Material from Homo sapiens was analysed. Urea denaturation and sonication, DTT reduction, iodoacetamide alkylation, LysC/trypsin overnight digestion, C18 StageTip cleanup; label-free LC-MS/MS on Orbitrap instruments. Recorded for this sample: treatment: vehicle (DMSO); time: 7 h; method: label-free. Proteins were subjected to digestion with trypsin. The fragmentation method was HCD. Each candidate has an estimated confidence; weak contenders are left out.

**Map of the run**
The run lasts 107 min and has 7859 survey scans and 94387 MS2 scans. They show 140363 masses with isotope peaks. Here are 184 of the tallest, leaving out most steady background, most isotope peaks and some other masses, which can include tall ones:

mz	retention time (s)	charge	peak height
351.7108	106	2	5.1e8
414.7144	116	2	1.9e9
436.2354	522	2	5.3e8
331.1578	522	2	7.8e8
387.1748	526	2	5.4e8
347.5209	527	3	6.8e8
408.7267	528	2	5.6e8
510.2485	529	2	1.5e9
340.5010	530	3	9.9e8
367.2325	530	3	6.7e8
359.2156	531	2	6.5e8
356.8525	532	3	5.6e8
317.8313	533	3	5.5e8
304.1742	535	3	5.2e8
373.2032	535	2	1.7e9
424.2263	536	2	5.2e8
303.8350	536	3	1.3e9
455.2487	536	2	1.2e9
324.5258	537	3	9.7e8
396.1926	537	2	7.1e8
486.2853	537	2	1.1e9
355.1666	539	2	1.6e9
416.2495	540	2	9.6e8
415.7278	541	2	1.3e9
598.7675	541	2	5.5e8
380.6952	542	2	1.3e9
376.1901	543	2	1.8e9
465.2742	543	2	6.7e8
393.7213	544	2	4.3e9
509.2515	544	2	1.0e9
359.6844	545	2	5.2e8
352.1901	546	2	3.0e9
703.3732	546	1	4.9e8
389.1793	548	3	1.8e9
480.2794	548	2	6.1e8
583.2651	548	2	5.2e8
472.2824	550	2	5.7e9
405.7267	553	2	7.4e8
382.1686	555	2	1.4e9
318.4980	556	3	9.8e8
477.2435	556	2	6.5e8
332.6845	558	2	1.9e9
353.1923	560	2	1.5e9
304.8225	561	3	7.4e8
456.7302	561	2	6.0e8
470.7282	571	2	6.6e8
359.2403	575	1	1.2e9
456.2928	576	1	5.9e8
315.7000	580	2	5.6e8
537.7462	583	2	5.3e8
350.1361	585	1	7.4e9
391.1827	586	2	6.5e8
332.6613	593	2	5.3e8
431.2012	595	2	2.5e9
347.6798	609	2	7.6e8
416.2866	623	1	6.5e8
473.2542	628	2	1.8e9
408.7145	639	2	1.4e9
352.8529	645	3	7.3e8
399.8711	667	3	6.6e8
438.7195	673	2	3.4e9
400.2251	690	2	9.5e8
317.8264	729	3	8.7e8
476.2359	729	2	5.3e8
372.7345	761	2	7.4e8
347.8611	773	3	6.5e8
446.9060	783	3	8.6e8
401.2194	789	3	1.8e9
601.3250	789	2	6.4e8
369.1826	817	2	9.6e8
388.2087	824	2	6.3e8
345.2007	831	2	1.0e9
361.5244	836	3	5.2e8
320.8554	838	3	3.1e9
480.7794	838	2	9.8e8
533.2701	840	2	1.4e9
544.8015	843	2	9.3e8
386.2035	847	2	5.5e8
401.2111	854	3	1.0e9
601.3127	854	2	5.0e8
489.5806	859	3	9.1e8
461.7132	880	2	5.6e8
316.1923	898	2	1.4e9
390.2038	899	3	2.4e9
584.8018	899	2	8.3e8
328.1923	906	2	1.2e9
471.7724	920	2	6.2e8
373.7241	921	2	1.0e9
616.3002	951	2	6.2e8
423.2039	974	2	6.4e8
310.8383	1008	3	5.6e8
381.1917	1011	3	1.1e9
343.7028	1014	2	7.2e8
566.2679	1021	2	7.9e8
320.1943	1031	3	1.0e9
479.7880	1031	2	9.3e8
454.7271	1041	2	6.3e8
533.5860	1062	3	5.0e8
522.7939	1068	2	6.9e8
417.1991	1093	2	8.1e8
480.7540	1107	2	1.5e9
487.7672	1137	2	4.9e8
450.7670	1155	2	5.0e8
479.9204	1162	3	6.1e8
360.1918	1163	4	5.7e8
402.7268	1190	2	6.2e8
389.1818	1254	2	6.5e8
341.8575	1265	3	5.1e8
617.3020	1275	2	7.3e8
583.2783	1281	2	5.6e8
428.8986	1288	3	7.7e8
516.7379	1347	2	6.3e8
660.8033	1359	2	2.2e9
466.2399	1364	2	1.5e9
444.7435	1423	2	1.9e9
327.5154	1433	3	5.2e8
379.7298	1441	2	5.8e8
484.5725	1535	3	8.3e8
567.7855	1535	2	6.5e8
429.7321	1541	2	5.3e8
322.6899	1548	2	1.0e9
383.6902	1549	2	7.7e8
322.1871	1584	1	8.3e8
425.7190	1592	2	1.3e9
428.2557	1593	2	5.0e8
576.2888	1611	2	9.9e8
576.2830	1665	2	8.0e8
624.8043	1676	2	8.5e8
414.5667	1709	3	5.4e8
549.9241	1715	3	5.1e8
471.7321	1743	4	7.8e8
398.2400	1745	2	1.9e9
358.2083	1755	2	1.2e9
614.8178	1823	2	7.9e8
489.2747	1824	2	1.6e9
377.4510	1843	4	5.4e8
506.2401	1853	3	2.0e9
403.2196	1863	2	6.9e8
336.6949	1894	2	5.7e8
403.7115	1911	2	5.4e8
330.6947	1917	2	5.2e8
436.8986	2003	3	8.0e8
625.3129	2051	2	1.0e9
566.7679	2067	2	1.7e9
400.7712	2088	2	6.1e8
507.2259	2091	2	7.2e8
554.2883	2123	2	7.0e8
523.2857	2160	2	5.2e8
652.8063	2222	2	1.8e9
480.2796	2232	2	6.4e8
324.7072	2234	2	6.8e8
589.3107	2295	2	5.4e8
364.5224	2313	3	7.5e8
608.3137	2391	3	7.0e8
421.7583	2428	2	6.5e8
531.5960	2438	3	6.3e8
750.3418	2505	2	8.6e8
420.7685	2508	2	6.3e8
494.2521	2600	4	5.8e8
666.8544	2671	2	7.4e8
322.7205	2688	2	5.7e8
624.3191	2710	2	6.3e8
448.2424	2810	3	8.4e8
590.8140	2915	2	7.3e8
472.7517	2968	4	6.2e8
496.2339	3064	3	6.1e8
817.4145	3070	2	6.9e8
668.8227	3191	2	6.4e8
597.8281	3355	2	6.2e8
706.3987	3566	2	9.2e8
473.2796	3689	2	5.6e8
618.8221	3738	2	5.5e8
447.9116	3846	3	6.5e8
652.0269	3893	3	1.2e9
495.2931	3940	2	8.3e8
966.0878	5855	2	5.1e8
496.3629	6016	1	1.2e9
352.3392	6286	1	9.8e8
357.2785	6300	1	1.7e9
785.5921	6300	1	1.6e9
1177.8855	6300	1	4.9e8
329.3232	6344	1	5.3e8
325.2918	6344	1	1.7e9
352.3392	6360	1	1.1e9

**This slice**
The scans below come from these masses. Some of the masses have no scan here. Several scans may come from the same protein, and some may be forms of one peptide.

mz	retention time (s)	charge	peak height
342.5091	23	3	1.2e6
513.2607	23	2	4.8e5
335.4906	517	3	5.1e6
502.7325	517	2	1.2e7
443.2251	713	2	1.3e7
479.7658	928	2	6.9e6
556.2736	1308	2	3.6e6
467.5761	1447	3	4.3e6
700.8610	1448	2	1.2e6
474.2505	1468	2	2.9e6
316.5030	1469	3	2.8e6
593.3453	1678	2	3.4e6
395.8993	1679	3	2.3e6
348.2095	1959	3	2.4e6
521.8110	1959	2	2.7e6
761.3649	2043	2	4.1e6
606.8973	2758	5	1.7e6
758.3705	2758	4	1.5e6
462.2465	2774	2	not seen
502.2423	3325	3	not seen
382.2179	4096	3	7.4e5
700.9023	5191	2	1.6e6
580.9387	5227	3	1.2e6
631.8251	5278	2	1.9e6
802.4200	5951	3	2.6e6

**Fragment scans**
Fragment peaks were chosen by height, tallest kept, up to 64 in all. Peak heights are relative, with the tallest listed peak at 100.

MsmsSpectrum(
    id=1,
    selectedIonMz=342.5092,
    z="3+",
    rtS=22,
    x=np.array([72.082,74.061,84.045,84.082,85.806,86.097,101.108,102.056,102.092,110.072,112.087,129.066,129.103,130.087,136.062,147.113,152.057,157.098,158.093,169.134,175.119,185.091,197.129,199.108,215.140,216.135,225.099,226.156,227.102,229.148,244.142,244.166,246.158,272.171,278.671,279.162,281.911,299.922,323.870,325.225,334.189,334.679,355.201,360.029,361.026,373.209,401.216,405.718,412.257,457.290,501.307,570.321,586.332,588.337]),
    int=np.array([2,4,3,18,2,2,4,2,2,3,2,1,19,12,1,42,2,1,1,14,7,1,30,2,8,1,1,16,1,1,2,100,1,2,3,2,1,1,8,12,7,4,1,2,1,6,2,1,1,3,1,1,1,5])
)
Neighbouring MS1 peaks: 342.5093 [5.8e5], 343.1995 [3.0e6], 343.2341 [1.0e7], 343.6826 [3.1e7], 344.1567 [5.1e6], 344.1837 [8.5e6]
Candidate: TNSHEPGKR
Estimated confidence: 80%
Next best: none of these (confidence 20%)
Protein: E3 ubiquitin-protein ligase makorin-2 (MKRN2, Q9H000), if the peptide is right
Peak assignments: 175.119 -> y1, 457.290 -> y4, 229.148 -> y4 2+, 586.332 -> y5, 405.718 -> y7 2+, 158.093 -> y1-NH3, 74.061 -> a1, 84.045 -> imm E-H2O, 84.082 -> imm K-NH3, 101.108 -> imm K, 102.056 -> imm E, 110.072 -> imm H, 112.087 -> imm R-NH3

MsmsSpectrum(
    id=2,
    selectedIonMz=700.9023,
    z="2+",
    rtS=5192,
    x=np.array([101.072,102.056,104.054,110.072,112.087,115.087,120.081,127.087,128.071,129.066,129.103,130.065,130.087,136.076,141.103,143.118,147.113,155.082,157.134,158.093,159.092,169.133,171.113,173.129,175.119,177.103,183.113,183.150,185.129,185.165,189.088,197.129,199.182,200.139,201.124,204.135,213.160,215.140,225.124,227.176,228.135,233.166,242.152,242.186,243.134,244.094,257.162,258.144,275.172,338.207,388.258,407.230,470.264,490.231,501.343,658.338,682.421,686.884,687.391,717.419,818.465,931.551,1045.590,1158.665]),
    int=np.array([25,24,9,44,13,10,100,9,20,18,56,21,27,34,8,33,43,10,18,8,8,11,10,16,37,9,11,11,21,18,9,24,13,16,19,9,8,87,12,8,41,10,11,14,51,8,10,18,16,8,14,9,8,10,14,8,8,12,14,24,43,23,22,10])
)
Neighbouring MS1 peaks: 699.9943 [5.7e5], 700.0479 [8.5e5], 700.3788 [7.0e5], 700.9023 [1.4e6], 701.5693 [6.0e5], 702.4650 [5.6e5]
Candidate: EILNLTSELLQK
Estimated confidence: 99%
Protein: Actin-histidine N-methyltransferase (SETD3, Q86TU7)
Peak assignments: 147.113 -> y1, 275.172 -> y2, 388.258 -> y3, 501.343 -> y4, 717.419 -> y6, 818.465 -> y7, 931.551 -> y8, 1045.590 -> y9, 1158.665 -> y10, 243.134 -> b2, 470.264 -> b4, 129.103 -> y1-H2O, 130.087 -> y1-NH3, 257.162 -> y2-H2O, 258.144 -> y2-NH3, 225.124 -> b2-H2O, 338.207 -> b3-H2O, 102.056 -> a1, 215.140 -> a2, 101.072 -> imm Q

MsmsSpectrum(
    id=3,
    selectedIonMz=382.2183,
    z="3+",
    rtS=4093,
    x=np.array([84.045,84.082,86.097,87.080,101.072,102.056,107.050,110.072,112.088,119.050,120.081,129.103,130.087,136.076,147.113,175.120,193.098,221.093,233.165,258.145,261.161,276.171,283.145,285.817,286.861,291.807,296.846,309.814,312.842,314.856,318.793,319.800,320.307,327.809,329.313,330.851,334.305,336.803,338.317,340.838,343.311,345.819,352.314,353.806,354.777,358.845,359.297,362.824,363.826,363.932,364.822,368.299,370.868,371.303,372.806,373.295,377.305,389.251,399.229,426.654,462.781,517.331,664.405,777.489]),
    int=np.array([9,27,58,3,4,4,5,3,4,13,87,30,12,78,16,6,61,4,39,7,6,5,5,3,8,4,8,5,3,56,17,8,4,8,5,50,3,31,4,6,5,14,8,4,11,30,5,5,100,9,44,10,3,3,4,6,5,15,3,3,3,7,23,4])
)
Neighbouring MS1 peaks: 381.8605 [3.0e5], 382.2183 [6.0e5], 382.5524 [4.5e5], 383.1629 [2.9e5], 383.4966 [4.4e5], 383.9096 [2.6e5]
Candidate: GYFIFKLEK
Estimated confidence: 99%
Protein: Serine/threonine-protein phosphatase 4 regulatory subunit 2 (PPP4R2, Q9NY27)
Peak assignments: 147.113 -> y1, 517.331 -> y4, 664.405 -> y5, 777.489 -> y6, 389.251 -> y6 2+, 462.781 -> y7 2+, 221.093 -> b2, 129.103 -> y1-H2O, 130.087 -> y1-NH3, 258.145 -> y2-H2O, 193.098 -> a2, 84.045 -> imm E-H2O, 84.082 -> imm K-NH3, 86.097 -> imm L/I, 102.056 -> imm E, 120.081 -> imm F, 136.076 -> imm Y

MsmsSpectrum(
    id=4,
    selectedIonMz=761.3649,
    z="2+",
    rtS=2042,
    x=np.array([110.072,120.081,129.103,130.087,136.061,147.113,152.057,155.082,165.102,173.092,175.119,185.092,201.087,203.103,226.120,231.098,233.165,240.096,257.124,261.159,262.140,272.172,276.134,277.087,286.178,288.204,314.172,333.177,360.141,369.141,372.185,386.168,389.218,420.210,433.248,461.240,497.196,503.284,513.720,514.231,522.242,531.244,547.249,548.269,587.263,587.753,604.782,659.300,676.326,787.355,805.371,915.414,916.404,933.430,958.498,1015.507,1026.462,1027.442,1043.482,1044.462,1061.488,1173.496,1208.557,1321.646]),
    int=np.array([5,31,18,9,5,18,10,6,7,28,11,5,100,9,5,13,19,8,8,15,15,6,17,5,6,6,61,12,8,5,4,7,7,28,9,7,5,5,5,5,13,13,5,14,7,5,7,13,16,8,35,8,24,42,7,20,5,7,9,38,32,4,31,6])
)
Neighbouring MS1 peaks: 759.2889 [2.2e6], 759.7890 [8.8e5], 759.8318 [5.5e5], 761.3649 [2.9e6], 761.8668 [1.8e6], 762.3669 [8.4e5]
Candidate: AELFQQEQQSADK
Estimated confidence: 99%
Protein: Death-inducer obliterator 1 (DIDO1, Q9BTC0)
Peak assignments: 147.113 -> y1, 262.140 -> y2, 333.177 -> y3, 420.210 -> y4, 548.269 -> y5, 676.326 -> y6, 805.371 -> y7, 933.430 -> y8, 1061.488 -> y9, 531.244 -> y9 2+, 1208.557 -> y10, 604.782 -> y10 2+, 1321.646 -> y11, 201.087 -> b2, 314.172 -> b3, 461.240 -> b4, 129.103 -> y1-H2O, 130.087 -> y1-NH3, 659.300 -> y6-NH3, 787.355 -> y7-H2O, 915.414 -> y8-H2O, 916.404 -> y8-NH3, 1043.482 -> y9-H2O, 1044.462 -> y9-NH3, 522.242 -> y9-H2O 2+, 173.092 -> a2, 286.178 -> a3, 433.248 -> a4, 233.165 -> internal LF-CO, 257.124 -> internal QQ, 261.159 -> internal LF, 276.134 -> internal FQ, 386.168 -> internal QQE, 389.218 -> internal LFQ, 514.231 -> internal QQEQ, 120.081 -> imm F

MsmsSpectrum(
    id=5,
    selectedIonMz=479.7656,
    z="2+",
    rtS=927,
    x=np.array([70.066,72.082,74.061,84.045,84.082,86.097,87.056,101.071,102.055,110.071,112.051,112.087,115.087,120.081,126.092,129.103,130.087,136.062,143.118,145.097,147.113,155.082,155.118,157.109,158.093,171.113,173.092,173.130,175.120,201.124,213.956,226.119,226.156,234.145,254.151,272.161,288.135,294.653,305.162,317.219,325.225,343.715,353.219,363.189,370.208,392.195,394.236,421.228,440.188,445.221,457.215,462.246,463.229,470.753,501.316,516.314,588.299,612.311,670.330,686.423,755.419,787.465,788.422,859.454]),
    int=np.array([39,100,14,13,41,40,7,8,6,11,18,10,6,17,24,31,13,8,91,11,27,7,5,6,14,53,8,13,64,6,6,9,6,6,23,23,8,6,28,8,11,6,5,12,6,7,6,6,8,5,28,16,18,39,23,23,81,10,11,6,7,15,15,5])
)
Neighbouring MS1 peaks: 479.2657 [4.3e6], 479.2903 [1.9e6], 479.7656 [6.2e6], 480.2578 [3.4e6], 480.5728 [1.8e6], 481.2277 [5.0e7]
Candidate: VATVPQSEK
Estimated confidence: 99%
Protein: Death-inducer obliterator 1 (DIDO1, Q9BTC0)
Peak assignments: 147.113 -> y1, 363.189 -> y3, 588.299 -> y5, 294.653 -> y5 2+, 788.422 -> y7, 859.454 -> y8, 171.113 -> b2, 272.161 -> b3, 129.103 -> y1-H2O, 130.087 -> y1-NH3, 421.228 -> y8-H2O 2+, 254.151 -> b3-H2O, 353.219 -> b4-H2O, 143.118 -> a2, 145.097 -> internal AT-CO, 155.082 -> internal AT-H2O, 173.092 -> internal AT, 173.130 -> internal TV-CO, 201.124 -> internal TV, 226.119 -> internal PQ, 70.066 -> imm P, 72.082 -> imm V, 74.061 -> imm T, 84.045 -> imm E-H2O, 84.082 -> imm K-NH3, 101.071 -> imm Q, 102.055 -> imm E

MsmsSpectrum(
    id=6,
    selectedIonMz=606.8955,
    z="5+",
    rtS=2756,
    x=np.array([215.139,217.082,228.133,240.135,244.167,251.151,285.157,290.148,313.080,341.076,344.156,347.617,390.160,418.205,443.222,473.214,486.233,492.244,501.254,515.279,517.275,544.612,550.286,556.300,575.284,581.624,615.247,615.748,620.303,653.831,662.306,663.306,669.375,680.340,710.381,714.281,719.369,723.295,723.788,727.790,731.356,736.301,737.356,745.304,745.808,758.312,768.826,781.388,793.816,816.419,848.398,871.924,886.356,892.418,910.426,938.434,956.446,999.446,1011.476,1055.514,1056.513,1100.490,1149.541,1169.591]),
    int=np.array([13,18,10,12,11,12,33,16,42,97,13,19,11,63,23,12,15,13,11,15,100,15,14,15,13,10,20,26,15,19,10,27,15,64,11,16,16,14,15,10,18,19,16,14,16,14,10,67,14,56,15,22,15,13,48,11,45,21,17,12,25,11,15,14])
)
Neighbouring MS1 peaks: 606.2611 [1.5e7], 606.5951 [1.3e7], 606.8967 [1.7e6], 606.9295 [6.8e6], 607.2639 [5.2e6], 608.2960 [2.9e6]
Candidate: SEGTARPAETGDVQPDIHLTSAEHENLR
Estimated confidence: 90%
Protein: PH and SEC7 domain-containing protein 4 (PSD4, Q8NDX1)
Peak assignments: 290.148 -> y7 3+, 1056.513 -> y9, 1169.591 -> y10, 653.831 -> y11 2+, 710.381 -> y12 2+, 816.419 -> y14 2+, 544.612 -> y14 3+, 217.082 -> b2, 938.434 -> y8-NH3, 871.924 -> y15-NH3 2+

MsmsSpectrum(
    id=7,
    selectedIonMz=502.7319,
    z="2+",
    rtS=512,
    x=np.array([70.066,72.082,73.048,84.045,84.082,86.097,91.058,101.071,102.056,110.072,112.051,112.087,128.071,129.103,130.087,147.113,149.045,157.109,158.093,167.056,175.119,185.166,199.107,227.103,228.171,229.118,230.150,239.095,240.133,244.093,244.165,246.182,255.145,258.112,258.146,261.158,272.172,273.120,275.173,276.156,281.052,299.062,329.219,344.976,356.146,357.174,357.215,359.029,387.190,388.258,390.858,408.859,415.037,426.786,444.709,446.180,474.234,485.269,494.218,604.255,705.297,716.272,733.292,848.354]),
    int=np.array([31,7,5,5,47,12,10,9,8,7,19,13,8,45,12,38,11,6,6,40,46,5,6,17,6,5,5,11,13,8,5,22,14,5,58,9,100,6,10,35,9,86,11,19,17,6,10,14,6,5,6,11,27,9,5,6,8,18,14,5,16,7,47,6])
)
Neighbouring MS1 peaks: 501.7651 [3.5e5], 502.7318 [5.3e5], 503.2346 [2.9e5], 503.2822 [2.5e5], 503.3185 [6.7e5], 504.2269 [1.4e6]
Candidate: RC(cam)ESAEPR
Estimated confidence: 99%
Protein: Pre-mRNA-processing factor 6 (PRPF6, O94906)
Peak assignments: 175.119 -> y1, 272.172 -> y2, 848.354 -> y7, 446.180 -> b3, 604.255 -> b5, 733.292 -> b6, 157.109 -> y1-H2O, 158.093 -> y1-NH3, 255.145 -> y2-NH3, 716.272 -> b6-NH3, 705.297 -> a6, 494.218 -> precursor-NH3 2+, 70.066 -> imm P, 84.045 -> imm E-H2O, 102.056 -> imm E, 112.087 -> imm R-NH3

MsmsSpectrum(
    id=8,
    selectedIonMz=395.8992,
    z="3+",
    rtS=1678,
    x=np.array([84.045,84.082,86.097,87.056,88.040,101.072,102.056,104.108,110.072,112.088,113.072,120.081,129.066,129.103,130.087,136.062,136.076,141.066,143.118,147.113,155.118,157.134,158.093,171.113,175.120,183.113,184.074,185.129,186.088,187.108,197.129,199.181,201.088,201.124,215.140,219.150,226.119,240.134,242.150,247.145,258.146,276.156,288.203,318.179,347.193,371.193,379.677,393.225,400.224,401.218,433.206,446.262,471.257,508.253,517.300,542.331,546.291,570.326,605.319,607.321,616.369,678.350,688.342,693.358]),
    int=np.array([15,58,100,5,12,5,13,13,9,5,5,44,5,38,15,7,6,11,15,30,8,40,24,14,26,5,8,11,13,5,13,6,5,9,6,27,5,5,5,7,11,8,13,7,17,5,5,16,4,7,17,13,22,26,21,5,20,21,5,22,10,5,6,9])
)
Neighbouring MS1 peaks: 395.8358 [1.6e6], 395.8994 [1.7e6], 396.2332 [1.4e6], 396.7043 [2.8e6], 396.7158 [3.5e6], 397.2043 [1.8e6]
Candidate: KAEAAVVAVAEK
Estimated confidence: 99%
Protein: Selenoprotein H (SELENOH, Q8IZQ5)
Peak assignments: 147.113 -> y1, 276.156 -> y2, 347.193 -> y3, 446.262 -> y4, 517.300 -> y5, 616.369 -> y6, 400.224 -> b4, 471.257 -> b5, 570.326 -> b6, 129.103 -> y1-H2O, 130.087 -> y1-NH3, 258.146 -> y2-H2O, 183.113 -> b2-NH3, 542.331 -> a6, 84.045 -> imm E-H2O, 84.082 -> imm K-NH3, 102.056 -> imm E

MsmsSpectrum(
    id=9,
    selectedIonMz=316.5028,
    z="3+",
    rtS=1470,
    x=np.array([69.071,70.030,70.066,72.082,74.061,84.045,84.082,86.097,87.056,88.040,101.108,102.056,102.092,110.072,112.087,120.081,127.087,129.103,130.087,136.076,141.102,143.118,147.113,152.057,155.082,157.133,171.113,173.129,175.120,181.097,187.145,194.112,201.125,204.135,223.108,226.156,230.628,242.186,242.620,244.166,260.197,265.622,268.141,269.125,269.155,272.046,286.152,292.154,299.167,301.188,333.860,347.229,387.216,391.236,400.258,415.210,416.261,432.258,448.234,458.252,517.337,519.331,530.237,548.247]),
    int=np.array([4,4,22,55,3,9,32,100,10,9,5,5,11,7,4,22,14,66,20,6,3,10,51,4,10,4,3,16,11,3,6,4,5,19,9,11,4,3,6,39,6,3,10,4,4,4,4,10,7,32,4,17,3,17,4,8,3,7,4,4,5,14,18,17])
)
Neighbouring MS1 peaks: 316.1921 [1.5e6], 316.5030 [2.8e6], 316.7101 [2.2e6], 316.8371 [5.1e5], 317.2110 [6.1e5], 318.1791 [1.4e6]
Candidate: ERFDVGPK
Estimated confidence: 99%
Protein: Death-inducer obliterator 1 (DIDO1, Q9BTC0)
Peak assignments: 147.113 -> y1, 74.061 -> y1 2+, 244.166 -> y2, 301.188 -> y3, 400.258 -> y4, 286.152 -> b2, 548.247 -> b4, 129.103 -> y1-H2O, 130.087 -> y1-NH3, 226.156 -> y2-H2O, 268.141 -> b2-H2O, 269.125 -> b2-NH3, 415.210 -> b3-H2O, 530.237 -> b4-H2O, 265.622 -> b4-H2O 2+, 102.056 -> a1, 70.066 -> imm P, 72.082 -> imm V, 84.045 -> imm E-H2O, 84.082 -> imm K-NH3, 88.040 -> imm D, 101.108 -> imm K, 112.087 -> imm R-NH3, 120.081 -> imm F

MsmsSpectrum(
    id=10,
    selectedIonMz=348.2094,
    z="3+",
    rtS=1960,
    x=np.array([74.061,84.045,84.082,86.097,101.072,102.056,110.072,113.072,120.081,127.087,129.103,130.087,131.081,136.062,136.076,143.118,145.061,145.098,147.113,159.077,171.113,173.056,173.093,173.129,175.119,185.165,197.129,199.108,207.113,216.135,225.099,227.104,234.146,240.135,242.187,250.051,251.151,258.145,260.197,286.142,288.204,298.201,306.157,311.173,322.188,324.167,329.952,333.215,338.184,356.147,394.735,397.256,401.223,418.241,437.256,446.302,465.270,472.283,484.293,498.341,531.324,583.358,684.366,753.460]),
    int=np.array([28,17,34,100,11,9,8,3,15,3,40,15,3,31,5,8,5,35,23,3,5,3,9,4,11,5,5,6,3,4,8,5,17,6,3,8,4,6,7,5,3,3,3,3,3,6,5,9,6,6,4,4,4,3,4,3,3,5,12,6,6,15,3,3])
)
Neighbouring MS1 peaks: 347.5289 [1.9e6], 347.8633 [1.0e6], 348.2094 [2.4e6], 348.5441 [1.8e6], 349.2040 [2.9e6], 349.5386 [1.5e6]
Candidate: LKPEELVSK
Estimated confidence: 99%
Protein: Death-inducer obliterator 1 (DIDO1, Q9BTC0)
Peak assignments: 147.113 -> y1, 74.061 -> y1 2+, 234.146 -> y2, 333.215 -> y3, 446.302 -> y4, 401.223 -> y7 2+, 465.270 -> y8 2+, 242.187 -> b2, 129.103 -> y1-H2O, 130.087 -> y1-NH3, 216.135 -> y2-H2O, 356.147 -> internal PEE, 84.045 -> imm E-H2O, 84.082 -> imm K-NH3, 86.097 -> imm L/I, 102.056 -> imm E
Likely also present: TADGIVSHLK, charge 3, m/z 347.53; its peaks: 173.093 -> b2, 260.197 -> y2, 397.256 -> y3, 484.293 -> y4, 583.358 -> y5, 753.460 -> y7

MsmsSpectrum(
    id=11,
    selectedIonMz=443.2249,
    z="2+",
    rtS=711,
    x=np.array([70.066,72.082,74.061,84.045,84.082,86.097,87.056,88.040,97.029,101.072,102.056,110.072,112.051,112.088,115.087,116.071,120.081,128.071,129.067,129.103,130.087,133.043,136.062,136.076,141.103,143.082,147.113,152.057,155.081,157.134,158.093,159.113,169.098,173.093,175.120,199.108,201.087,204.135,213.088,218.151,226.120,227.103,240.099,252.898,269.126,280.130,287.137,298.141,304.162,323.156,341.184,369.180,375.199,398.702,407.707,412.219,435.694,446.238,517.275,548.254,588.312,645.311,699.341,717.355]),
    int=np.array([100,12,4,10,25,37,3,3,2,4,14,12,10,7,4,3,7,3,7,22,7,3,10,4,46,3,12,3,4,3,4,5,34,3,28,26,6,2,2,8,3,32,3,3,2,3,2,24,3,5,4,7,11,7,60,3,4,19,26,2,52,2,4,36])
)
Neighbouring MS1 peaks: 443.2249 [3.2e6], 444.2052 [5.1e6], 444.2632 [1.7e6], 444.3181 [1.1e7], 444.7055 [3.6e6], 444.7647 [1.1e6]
Candidate: APEAAAAER
Estimated confidence: 99%
Protein: Death-inducer obliterator 1 (DIDO1, Q9BTC0)
Peak assignments: 175.120 -> y1, 304.162 -> y2, 375.199 -> y3, 446.238 -> y4, 517.275 -> y5, 588.312 -> y6, 717.355 -> y7, 407.707 -> y8 2+, 169.098 -> b2, 298.141 -> b3, 369.180 -> b4, 158.093 -> y1-NH3, 287.137 -> y2-NH3, 699.341 -> y7-H2O, 398.702 -> y8-H2O 2+, 280.130 -> b3-H2O, 141.103 -> a2, 341.184 -> a4, 115.087 -> internal AA-CO, 143.082 -> internal AA, 173.093 -> internal EA-CO, 199.108 -> internal PE-CO, 201.087 -> internal EA, 227.103 -> internal PE, 70.066 -> imm P, 84.045 -> imm E-H2O, 102.056 -> imm E, 112.088 -> imm R-NH3

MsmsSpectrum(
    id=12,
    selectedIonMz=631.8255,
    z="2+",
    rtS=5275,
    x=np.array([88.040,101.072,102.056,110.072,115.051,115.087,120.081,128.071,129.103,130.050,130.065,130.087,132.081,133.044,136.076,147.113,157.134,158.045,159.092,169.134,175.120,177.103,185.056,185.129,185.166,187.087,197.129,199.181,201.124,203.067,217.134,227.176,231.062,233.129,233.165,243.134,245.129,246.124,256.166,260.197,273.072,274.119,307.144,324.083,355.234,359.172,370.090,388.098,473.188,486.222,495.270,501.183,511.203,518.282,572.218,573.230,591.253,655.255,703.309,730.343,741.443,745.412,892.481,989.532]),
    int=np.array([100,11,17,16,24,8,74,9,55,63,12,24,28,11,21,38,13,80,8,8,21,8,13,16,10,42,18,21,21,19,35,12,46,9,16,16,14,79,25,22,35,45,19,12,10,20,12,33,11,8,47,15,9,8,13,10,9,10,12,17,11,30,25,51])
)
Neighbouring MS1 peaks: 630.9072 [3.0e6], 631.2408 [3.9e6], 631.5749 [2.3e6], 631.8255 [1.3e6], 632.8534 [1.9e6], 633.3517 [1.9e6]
Candidate: SWPFNLEEIK
Estimated confidence: 99%
Protein: Ribonuclease T2 (RNASET2, O00584)
Peak assignments: 147.113 -> y1, 260.197 -> y2, 518.282 -> y4, 745.412 -> y6, 892.481 -> y7, 989.532 -> y8, 495.270 -> y8 2+, 274.119 -> b2, 129.103 -> y1-H2O, 130.087 -> y1-NH3, 246.124 -> a2, 359.172 -> internal PFN, 486.222 -> internal NLEE, 730.343 -> internal PFNLEE, 102.056 -> imm E, 120.081 -> imm F, 159.092 -> imm W

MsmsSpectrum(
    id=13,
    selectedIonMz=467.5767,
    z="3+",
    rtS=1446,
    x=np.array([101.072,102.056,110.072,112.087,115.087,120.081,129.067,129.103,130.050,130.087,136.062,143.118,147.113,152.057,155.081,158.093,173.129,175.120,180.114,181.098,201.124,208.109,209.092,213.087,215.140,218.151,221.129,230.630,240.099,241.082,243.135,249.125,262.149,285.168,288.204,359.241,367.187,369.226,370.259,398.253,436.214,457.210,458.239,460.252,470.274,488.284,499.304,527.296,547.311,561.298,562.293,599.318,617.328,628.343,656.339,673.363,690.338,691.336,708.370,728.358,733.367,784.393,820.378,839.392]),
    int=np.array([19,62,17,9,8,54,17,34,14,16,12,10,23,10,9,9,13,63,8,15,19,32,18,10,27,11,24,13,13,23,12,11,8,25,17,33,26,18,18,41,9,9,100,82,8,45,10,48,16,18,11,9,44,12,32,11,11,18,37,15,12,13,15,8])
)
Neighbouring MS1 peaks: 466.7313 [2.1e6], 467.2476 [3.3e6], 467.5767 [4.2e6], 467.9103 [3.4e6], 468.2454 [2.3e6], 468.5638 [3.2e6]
Candidate: RQLEEQEEALR
Estimated confidence: 99%
Protein: Death-inducer obliterator 1 (DIDO1, Q9BTC0)
Peak assignments: 175.120 -> y1, 288.204 -> y2, 359.241 -> y3, 488.284 -> y4, 617.328 -> y5, 285.168 -> b2, 398.253 -> b3, 527.296 -> b4, 656.339 -> b5, 784.393 -> b6, 158.093 -> y1-NH3, 470.274 -> y4-H2O, 599.318 -> y5-H2O, 728.358 -> y6-NH3, 370.259 -> a3, 499.304 -> a4, 628.343 -> a5, 101.072 -> imm Q, 102.056 -> imm E, 112.087 -> imm R-NH3

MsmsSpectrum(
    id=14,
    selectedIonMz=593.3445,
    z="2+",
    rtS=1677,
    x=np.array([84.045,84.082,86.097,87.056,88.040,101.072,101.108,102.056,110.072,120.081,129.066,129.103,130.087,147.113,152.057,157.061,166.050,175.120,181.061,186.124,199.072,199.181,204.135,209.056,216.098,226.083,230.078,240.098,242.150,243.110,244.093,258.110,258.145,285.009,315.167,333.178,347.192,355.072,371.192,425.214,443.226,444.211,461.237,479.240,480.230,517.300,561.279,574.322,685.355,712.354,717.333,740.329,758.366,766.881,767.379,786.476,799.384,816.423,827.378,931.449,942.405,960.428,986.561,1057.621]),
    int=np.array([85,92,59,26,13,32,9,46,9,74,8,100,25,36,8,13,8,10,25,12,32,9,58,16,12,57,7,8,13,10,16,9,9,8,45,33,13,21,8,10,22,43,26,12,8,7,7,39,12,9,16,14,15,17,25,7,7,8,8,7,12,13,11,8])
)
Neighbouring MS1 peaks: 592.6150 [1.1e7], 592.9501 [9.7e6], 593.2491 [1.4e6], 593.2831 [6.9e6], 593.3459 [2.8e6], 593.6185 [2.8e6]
Same neutral mass as scan 8, in a different charge state and at about the same time. Recurring here: that scan's y1, y3 and y5.
Candidate: KAEAAVVAVAEK
Estimated confidence: 90%
Protein: Selenoprotein H (SELENOH, Q8IZQ5)
Peak assignments: 147.113 -> y1, 347.192 -> y3, 517.300 -> y5, 786.476 -> y8, 986.561 -> y10, 129.103 -> y1-H2O, 130.087 -> y1-NH3, 258.145 -> y2-H2O, 101.108 -> a1, 84.045 -> imm E-H2O, 84.082 -> imm K-NH3, 102.056 -> imm E
Likely also present: ENPRNFSDNQLQEGK, charge 3, m/z 592.62; its peaks: 204.135 -> y2, 244.093 -> b2, 333.178 -> y3, 461.237 -> y4, 574.322 -> y5, 758.366 -> b6, 816.423 -> y7, 931.449 -> y8

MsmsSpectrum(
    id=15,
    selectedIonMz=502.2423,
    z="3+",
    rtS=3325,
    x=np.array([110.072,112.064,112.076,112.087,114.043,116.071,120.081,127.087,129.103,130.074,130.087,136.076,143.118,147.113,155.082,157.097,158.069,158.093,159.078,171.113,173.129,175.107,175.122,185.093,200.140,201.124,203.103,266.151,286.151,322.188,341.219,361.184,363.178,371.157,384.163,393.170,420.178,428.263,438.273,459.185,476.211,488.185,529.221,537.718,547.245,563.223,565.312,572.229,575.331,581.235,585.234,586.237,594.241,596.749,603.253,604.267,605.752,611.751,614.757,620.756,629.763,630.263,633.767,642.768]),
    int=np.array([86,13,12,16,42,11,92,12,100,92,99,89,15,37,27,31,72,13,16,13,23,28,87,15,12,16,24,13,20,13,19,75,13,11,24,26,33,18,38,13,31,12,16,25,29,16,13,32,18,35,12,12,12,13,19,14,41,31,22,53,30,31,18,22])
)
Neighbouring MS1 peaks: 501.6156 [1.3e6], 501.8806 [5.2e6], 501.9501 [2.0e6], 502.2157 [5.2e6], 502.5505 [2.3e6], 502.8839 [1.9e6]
Candidate: VC(cam)EDGPVFYPPPK
Estimated confidence: 85%
Next best: none of these (confidence 15%)
Protein: Ribonuclease T2 (RNASET2, O00584)
Peak assignments: 147.113 -> y1, 341.219 -> y3, 171.113 -> y3 2+, 438.273 -> y4, 129.103 -> y1-H2O, 130.087 -> y1-NH3, 120.081 -> imm F, 136.076 -> imm Y

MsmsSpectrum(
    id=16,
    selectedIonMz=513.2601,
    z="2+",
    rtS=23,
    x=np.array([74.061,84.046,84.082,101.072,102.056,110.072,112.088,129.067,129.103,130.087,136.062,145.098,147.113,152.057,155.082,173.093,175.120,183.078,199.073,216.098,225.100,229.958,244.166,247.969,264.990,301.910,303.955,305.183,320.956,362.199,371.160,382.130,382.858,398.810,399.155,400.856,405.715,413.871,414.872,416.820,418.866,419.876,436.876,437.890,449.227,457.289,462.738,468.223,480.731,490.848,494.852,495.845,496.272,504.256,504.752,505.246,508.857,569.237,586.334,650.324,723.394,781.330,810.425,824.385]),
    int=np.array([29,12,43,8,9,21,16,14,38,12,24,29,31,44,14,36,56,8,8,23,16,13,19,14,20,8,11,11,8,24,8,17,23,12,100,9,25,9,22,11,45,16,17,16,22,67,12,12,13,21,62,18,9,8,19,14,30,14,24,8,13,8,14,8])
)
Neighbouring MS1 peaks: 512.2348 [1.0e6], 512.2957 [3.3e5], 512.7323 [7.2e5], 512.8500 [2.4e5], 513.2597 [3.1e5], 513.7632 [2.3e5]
Candidate: TNSHEPGKR
Estimated confidence: 99%
Protein: E3 ubiquitin-protein ligase makorin-2 (MKRN2, Q9H000)
Peak assignments: 175.120 -> y1, 457.289 -> y4, 586.334 -> y5, 723.394 -> y6, 362.199 -> y6 2+, 810.425 -> y7, 405.715 -> y7 2+, 462.738 -> y8 2+, 216.098 -> b2, 569.237 -> b5, 199.073 -> b2-NH3, 74.061 -> a1, 504.256 -> precursor-H2O 2+, 504.752 -> precursor-NH3 2+, 84.046 -> imm E-H2O, 84.082 -> imm K-NH3, 102.056 -> imm E, 110.072 -> imm H, 112.088 -> imm R-NH3

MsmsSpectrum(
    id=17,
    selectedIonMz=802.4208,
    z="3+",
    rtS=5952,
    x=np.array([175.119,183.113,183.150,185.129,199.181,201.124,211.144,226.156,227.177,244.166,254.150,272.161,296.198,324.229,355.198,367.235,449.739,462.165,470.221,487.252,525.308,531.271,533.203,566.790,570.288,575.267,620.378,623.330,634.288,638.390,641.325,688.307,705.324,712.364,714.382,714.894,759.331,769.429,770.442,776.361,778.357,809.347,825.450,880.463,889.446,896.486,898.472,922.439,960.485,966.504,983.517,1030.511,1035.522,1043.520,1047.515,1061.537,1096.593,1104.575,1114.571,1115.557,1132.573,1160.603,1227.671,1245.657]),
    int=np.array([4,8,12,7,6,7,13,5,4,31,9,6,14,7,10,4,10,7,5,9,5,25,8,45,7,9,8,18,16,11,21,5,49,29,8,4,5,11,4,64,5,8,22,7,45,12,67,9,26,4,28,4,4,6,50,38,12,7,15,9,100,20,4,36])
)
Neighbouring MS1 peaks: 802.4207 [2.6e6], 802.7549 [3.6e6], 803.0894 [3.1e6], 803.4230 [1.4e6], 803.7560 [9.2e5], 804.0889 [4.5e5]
Candidate: PLLGGSLMEYAILSAIAAM(ox)NEPK
Estimated confidence: 99%
Protein: Heterochromatin protein 1-binding protein 3 (HP1BP3, Q5SSJ5)
Peak assignments: 244.166 -> y2, 487.252 -> y4, 634.288 -> y5, 705.324 -> y6, 776.361 -> y7, 889.446 -> y8, 960.485 -> y9, 1047.515 -> y10, 1160.603 -> y11, 211.144 -> b2, 324.229 -> b3, 525.308 -> b6, 638.390 -> b7, 769.429 -> b8, 898.472 -> b9, 1061.537 -> b10, 1132.573 -> b11, 1245.657 -> b12, 226.156 -> y2-H2O, 355.198 -> y3-H2O, 470.221 -> y4-NH3, 570.288 -> y5-CH4SO, 641.325 -> y6-CH4SO, 712.364 -> y7-CH4SO, 759.331 -> y7-NH3, 825.450 -> y8-CH4SO, 896.486 -> y9-CH4SO, 983.517 -> y10-CH4SO, 620.378 -> b7-H2O, 880.463 -> b9-H2O, 1043.520 -> b10-H2O, 1114.571 -> b11-H2O, 183.150 -> a2, 1104.575 -> a11, 183.113 -> internal SL-H2O, 185.129 -> internal AI, 199.181 -> internal LL-CO, 201.124 -> internal SL, 227.177 -> internal LL, 254.150 -> internal LSA-H2O, 272.161 -> internal LSA, 462.165 -> internal AM(ox)NE

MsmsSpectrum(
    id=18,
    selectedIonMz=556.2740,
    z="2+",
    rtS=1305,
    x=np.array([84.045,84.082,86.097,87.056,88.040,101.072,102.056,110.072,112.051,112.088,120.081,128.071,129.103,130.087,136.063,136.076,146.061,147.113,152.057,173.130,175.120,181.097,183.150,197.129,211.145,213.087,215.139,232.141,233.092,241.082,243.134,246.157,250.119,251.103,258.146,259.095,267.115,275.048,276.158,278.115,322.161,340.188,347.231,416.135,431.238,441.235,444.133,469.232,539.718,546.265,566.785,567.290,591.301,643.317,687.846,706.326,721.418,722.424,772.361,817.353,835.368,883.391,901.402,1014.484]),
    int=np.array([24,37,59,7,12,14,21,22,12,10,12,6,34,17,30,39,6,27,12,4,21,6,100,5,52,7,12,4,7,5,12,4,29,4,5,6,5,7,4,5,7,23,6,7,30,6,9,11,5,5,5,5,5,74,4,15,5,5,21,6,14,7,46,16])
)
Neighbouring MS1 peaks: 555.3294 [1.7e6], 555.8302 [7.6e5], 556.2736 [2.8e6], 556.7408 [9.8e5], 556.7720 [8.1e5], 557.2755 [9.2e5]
Candidate: PLEEPDAQGR
Estimated confidence: 99%
Protein: Death-inducer obliterator 1 (DIDO1, Q9BTC0)
Peak assignments: 175.120 -> y1, 232.141 -> y2, 431.238 -> y4, 546.265 -> y5, 643.317 -> y6, 322.161 -> y6 2+, 772.361 -> y7, 901.402 -> y8, 1014.484 -> y9, 211.145 -> b2, 340.188 -> b3, 469.232 -> b4, 883.391 -> y8-H2O, 183.150 -> a2, 441.235 -> a4, 213.087 -> internal PD, 215.139 -> internal LE-CO, 241.082 -> internal EE-H2O, 243.134 -> internal LE, 259.095 -> internal EE, 84.045 -> imm E-H2O, 86.097 -> imm L/I, 88.040 -> imm D, 101.072 -> imm Q, 102.056 -> imm E, 112.088 -> imm R-NH3

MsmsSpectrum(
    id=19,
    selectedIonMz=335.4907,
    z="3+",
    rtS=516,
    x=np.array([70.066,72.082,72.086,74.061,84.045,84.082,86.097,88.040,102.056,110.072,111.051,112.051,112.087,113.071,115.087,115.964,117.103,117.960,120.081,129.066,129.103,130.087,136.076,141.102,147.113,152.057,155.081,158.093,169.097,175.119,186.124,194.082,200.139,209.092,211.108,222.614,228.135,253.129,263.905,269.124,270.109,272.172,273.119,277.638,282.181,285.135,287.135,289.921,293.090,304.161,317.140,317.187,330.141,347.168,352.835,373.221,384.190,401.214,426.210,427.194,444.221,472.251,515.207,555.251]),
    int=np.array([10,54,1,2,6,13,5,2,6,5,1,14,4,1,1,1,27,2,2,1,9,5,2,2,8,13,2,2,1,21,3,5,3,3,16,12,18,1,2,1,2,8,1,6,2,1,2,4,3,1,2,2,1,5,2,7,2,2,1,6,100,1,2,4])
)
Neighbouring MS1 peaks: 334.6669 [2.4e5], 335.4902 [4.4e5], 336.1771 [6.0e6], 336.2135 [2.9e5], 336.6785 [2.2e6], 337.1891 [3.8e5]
Candidate: RC(cam)ESAEPR
Estimated confidence: 90%
Protein: Pre-mRNA-processing factor 6 (PRPF6, O94906)
Peak assignments: 175.119 -> y1, 272.172 -> y2, 401.214 -> y3, 472.251 -> y4, 317.140 -> b2, 158.093 -> y1-NH3, 384.190 -> y3-NH3, 515.207 -> b4-H2O, 70.066 -> imm P, 84.045 -> imm E-H2O, 102.056 -> imm E, 112.087 -> imm R-NH3

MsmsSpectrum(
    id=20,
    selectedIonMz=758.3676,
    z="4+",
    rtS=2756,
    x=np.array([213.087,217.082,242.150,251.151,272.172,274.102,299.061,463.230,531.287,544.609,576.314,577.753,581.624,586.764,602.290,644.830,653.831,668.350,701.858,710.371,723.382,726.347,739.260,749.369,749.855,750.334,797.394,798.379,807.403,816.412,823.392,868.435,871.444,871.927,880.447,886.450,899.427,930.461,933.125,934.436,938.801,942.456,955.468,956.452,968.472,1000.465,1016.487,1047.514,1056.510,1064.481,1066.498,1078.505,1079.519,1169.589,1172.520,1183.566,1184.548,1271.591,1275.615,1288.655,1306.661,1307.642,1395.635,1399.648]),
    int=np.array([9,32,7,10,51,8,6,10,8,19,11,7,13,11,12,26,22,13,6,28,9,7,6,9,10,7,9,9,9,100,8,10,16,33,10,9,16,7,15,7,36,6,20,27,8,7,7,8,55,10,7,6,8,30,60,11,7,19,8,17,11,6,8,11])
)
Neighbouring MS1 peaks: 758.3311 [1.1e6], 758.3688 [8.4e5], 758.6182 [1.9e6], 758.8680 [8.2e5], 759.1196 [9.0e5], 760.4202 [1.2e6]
The same neutral mass as scan 6, in a different charge state and at about the same time. Shared peaks include scan 6's b2, y9, y10, y11 2+, y12 2+, y14 2+ and y14 3+.
Candidate: SEGTARPAETGDVQPDIHLTSAEHENLR
Estimated confidence: 99%
Protein: PH and SEC7 domain-containing protein 4 (PSD4, Q8NDX1)
Peak assignments: 531.287 -> y4, 668.350 -> y5, 797.394 -> y6, 868.435 -> y7, 955.468 -> y8, 1056.510 -> y9, 1169.589 -> y10, 1306.661 -> y11, 653.831 -> y11 2+, 710.371 -> y12 2+, 816.412 -> y14 2+, 544.609 -> y14 3+, 880.447 -> y15 2+, 938.801 -> y26 3+, 217.082 -> b2, 274.102 -> b3, 602.290 -> b6, 899.427 -> b9, 1000.465 -> b10, 1172.520 -> b12, 586.764 -> b12 2+, 1271.591 -> b13, 1399.648 -> b14, 1288.655 -> y11-H2O, 644.830 -> y11-H2O 2+, 701.858 -> y12-NH3 2+, 807.403 -> y14-H2O 2+, 871.444 -> y15-H2O 2+, 871.927 -> y15-NH3 2+, 577.753 -> b12-H2O 2+, 213.087 -> internal PD, 251.151 -> internal IH, 463.230 -> internal PDIH, 576.314 -> internal PDIHL

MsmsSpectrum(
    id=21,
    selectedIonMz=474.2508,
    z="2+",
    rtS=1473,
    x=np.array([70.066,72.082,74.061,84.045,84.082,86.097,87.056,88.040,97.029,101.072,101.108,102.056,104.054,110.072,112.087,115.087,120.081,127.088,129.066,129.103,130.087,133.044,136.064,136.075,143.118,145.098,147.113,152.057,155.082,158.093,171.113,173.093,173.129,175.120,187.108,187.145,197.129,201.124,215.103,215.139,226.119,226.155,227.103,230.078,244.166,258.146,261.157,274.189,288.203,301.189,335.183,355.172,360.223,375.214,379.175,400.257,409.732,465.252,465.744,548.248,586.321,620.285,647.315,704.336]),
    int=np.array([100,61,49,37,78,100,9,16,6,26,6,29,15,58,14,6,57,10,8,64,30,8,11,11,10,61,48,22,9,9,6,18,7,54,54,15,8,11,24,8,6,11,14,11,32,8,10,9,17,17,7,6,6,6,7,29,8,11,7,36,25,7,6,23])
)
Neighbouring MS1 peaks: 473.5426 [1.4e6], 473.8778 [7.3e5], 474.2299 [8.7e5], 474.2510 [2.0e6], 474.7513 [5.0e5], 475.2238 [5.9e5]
Same neutral mass as scan 9, at another charge and at about the same time. The peaks in common include that scan's b4, y1, y2, y3 and y4.
Candidate: ERFDVGPK
Estimated confidence: 99%
Protein: Death-inducer obliterator 1 (DIDO1, Q9BTC0)
Peak assignments: 147.113 -> y1, 244.166 -> y2, 301.189 -> y3, 400.257 -> y4, 258.146 -> y5 2+, 409.732 -> y7 2+, 548.248 -> b4, 647.315 -> b5, 704.336 -> b6, 129.103 -> y1-H2O, 130.087 -> y1-NH3, 226.155 -> y2-H2O, 102.056 -> a1, 465.252 -> precursor-H2O 2+, 465.744 -> precursor-NH3 2+, 70.066 -> imm P, 72.082 -> imm V, 84.045 -> imm E-H2O, 84.082 -> imm K-NH3, 88.040 -> imm D, 101.108 -> imm K, 112.087 -> imm R-NH3, 120.081 -> imm F

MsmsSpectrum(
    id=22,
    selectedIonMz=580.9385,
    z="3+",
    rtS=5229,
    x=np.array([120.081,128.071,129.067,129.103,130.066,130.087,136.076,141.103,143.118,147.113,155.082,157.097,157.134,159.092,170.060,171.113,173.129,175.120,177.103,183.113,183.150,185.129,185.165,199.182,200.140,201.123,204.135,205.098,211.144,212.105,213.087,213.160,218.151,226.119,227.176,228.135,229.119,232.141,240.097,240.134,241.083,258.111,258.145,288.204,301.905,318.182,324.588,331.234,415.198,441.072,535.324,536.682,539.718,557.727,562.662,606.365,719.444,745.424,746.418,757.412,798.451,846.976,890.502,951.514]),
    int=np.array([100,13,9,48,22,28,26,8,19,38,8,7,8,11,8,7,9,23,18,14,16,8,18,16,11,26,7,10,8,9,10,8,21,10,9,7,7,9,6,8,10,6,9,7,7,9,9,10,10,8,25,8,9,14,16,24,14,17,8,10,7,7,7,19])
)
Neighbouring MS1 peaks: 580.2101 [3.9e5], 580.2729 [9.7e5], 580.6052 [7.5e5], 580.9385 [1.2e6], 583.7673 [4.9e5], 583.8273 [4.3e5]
Candidate: unassigned

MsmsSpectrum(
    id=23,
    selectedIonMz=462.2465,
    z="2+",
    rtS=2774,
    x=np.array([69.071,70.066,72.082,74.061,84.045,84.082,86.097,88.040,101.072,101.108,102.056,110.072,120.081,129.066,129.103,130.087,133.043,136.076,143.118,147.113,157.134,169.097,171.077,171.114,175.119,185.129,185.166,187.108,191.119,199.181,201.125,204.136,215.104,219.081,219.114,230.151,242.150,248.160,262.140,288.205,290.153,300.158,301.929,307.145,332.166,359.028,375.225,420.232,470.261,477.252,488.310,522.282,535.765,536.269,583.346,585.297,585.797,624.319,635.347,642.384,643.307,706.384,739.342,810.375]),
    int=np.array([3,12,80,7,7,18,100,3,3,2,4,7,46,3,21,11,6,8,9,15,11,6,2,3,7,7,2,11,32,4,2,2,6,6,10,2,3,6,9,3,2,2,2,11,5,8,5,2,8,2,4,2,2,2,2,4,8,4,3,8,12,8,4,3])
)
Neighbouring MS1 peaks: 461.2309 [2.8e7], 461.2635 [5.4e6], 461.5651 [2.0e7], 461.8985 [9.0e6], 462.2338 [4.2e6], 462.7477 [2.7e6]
Candidate: none found

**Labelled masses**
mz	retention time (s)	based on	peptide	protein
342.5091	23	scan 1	TNSHEPGKR (uncertain)	MKRN2, if the peptide is right
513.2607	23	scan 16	TNSHEPGKR	MKRN2
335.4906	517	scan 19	RC(cam)ESAEPR	PRPF6
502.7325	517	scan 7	RC(cam)ESAEPR	PRPF6
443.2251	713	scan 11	APEAAAAER	DIDO1
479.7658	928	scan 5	VATVPQSEK	DIDO1
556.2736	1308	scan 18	PLEEPDAQGR	DIDO1
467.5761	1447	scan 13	RQLEEQEEALR	DIDO1
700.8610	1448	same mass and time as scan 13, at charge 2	RQLEEQEEALR	DIDO1
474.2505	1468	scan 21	ERFDVGPK	DIDO1
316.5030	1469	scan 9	ERFDVGPK	DIDO1
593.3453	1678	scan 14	KAEAAVVAVAEK	SELENOH
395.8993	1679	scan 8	KAEAAVVAVAEK	SELENOH
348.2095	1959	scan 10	LKPEELVSK	DIDO1
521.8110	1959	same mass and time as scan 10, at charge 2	LKPEELVSK	DIDO1
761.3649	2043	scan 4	AELFQQEQQSADK	DIDO1
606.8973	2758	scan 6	SEGTARPAETGDVQPDIHLTSAEHENLR	PSD4
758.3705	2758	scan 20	SEGTARPAETGDVQPDIHLTSAEHENLR	PSD4
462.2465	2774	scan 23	no label	-
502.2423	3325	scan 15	VC(cam)EDGPVFYPPPK	RNASET2
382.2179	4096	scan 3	GYFIFKLEK	PPP4R2
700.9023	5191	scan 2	EILNLTSELLQK	SETD3
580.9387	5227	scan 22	no label	-
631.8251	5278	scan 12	SWPFNLEEIK	RNASET2
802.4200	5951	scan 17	PLLGGSLMEYAILSAIAAM(ox)NEPK	HP1BP3

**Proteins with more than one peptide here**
- Scans 4, 5, 9, 10, 11, 13, 18 and 21: 7 peptides of Death-inducer obliterator 1 (DIDO1, Q9BTC0). These scans cover residues 757-765, 1231-1239, 1413-1421, 1491-1501, 1532-1544, 2089-2096 and 2099-2108 of its 2240 residues.
- Scans 12 and 15: 2 peptides of Ribonuclease T2 (RNASET2, O00584). These scans cover residues 78-87 and 240-252 of its 256 residues.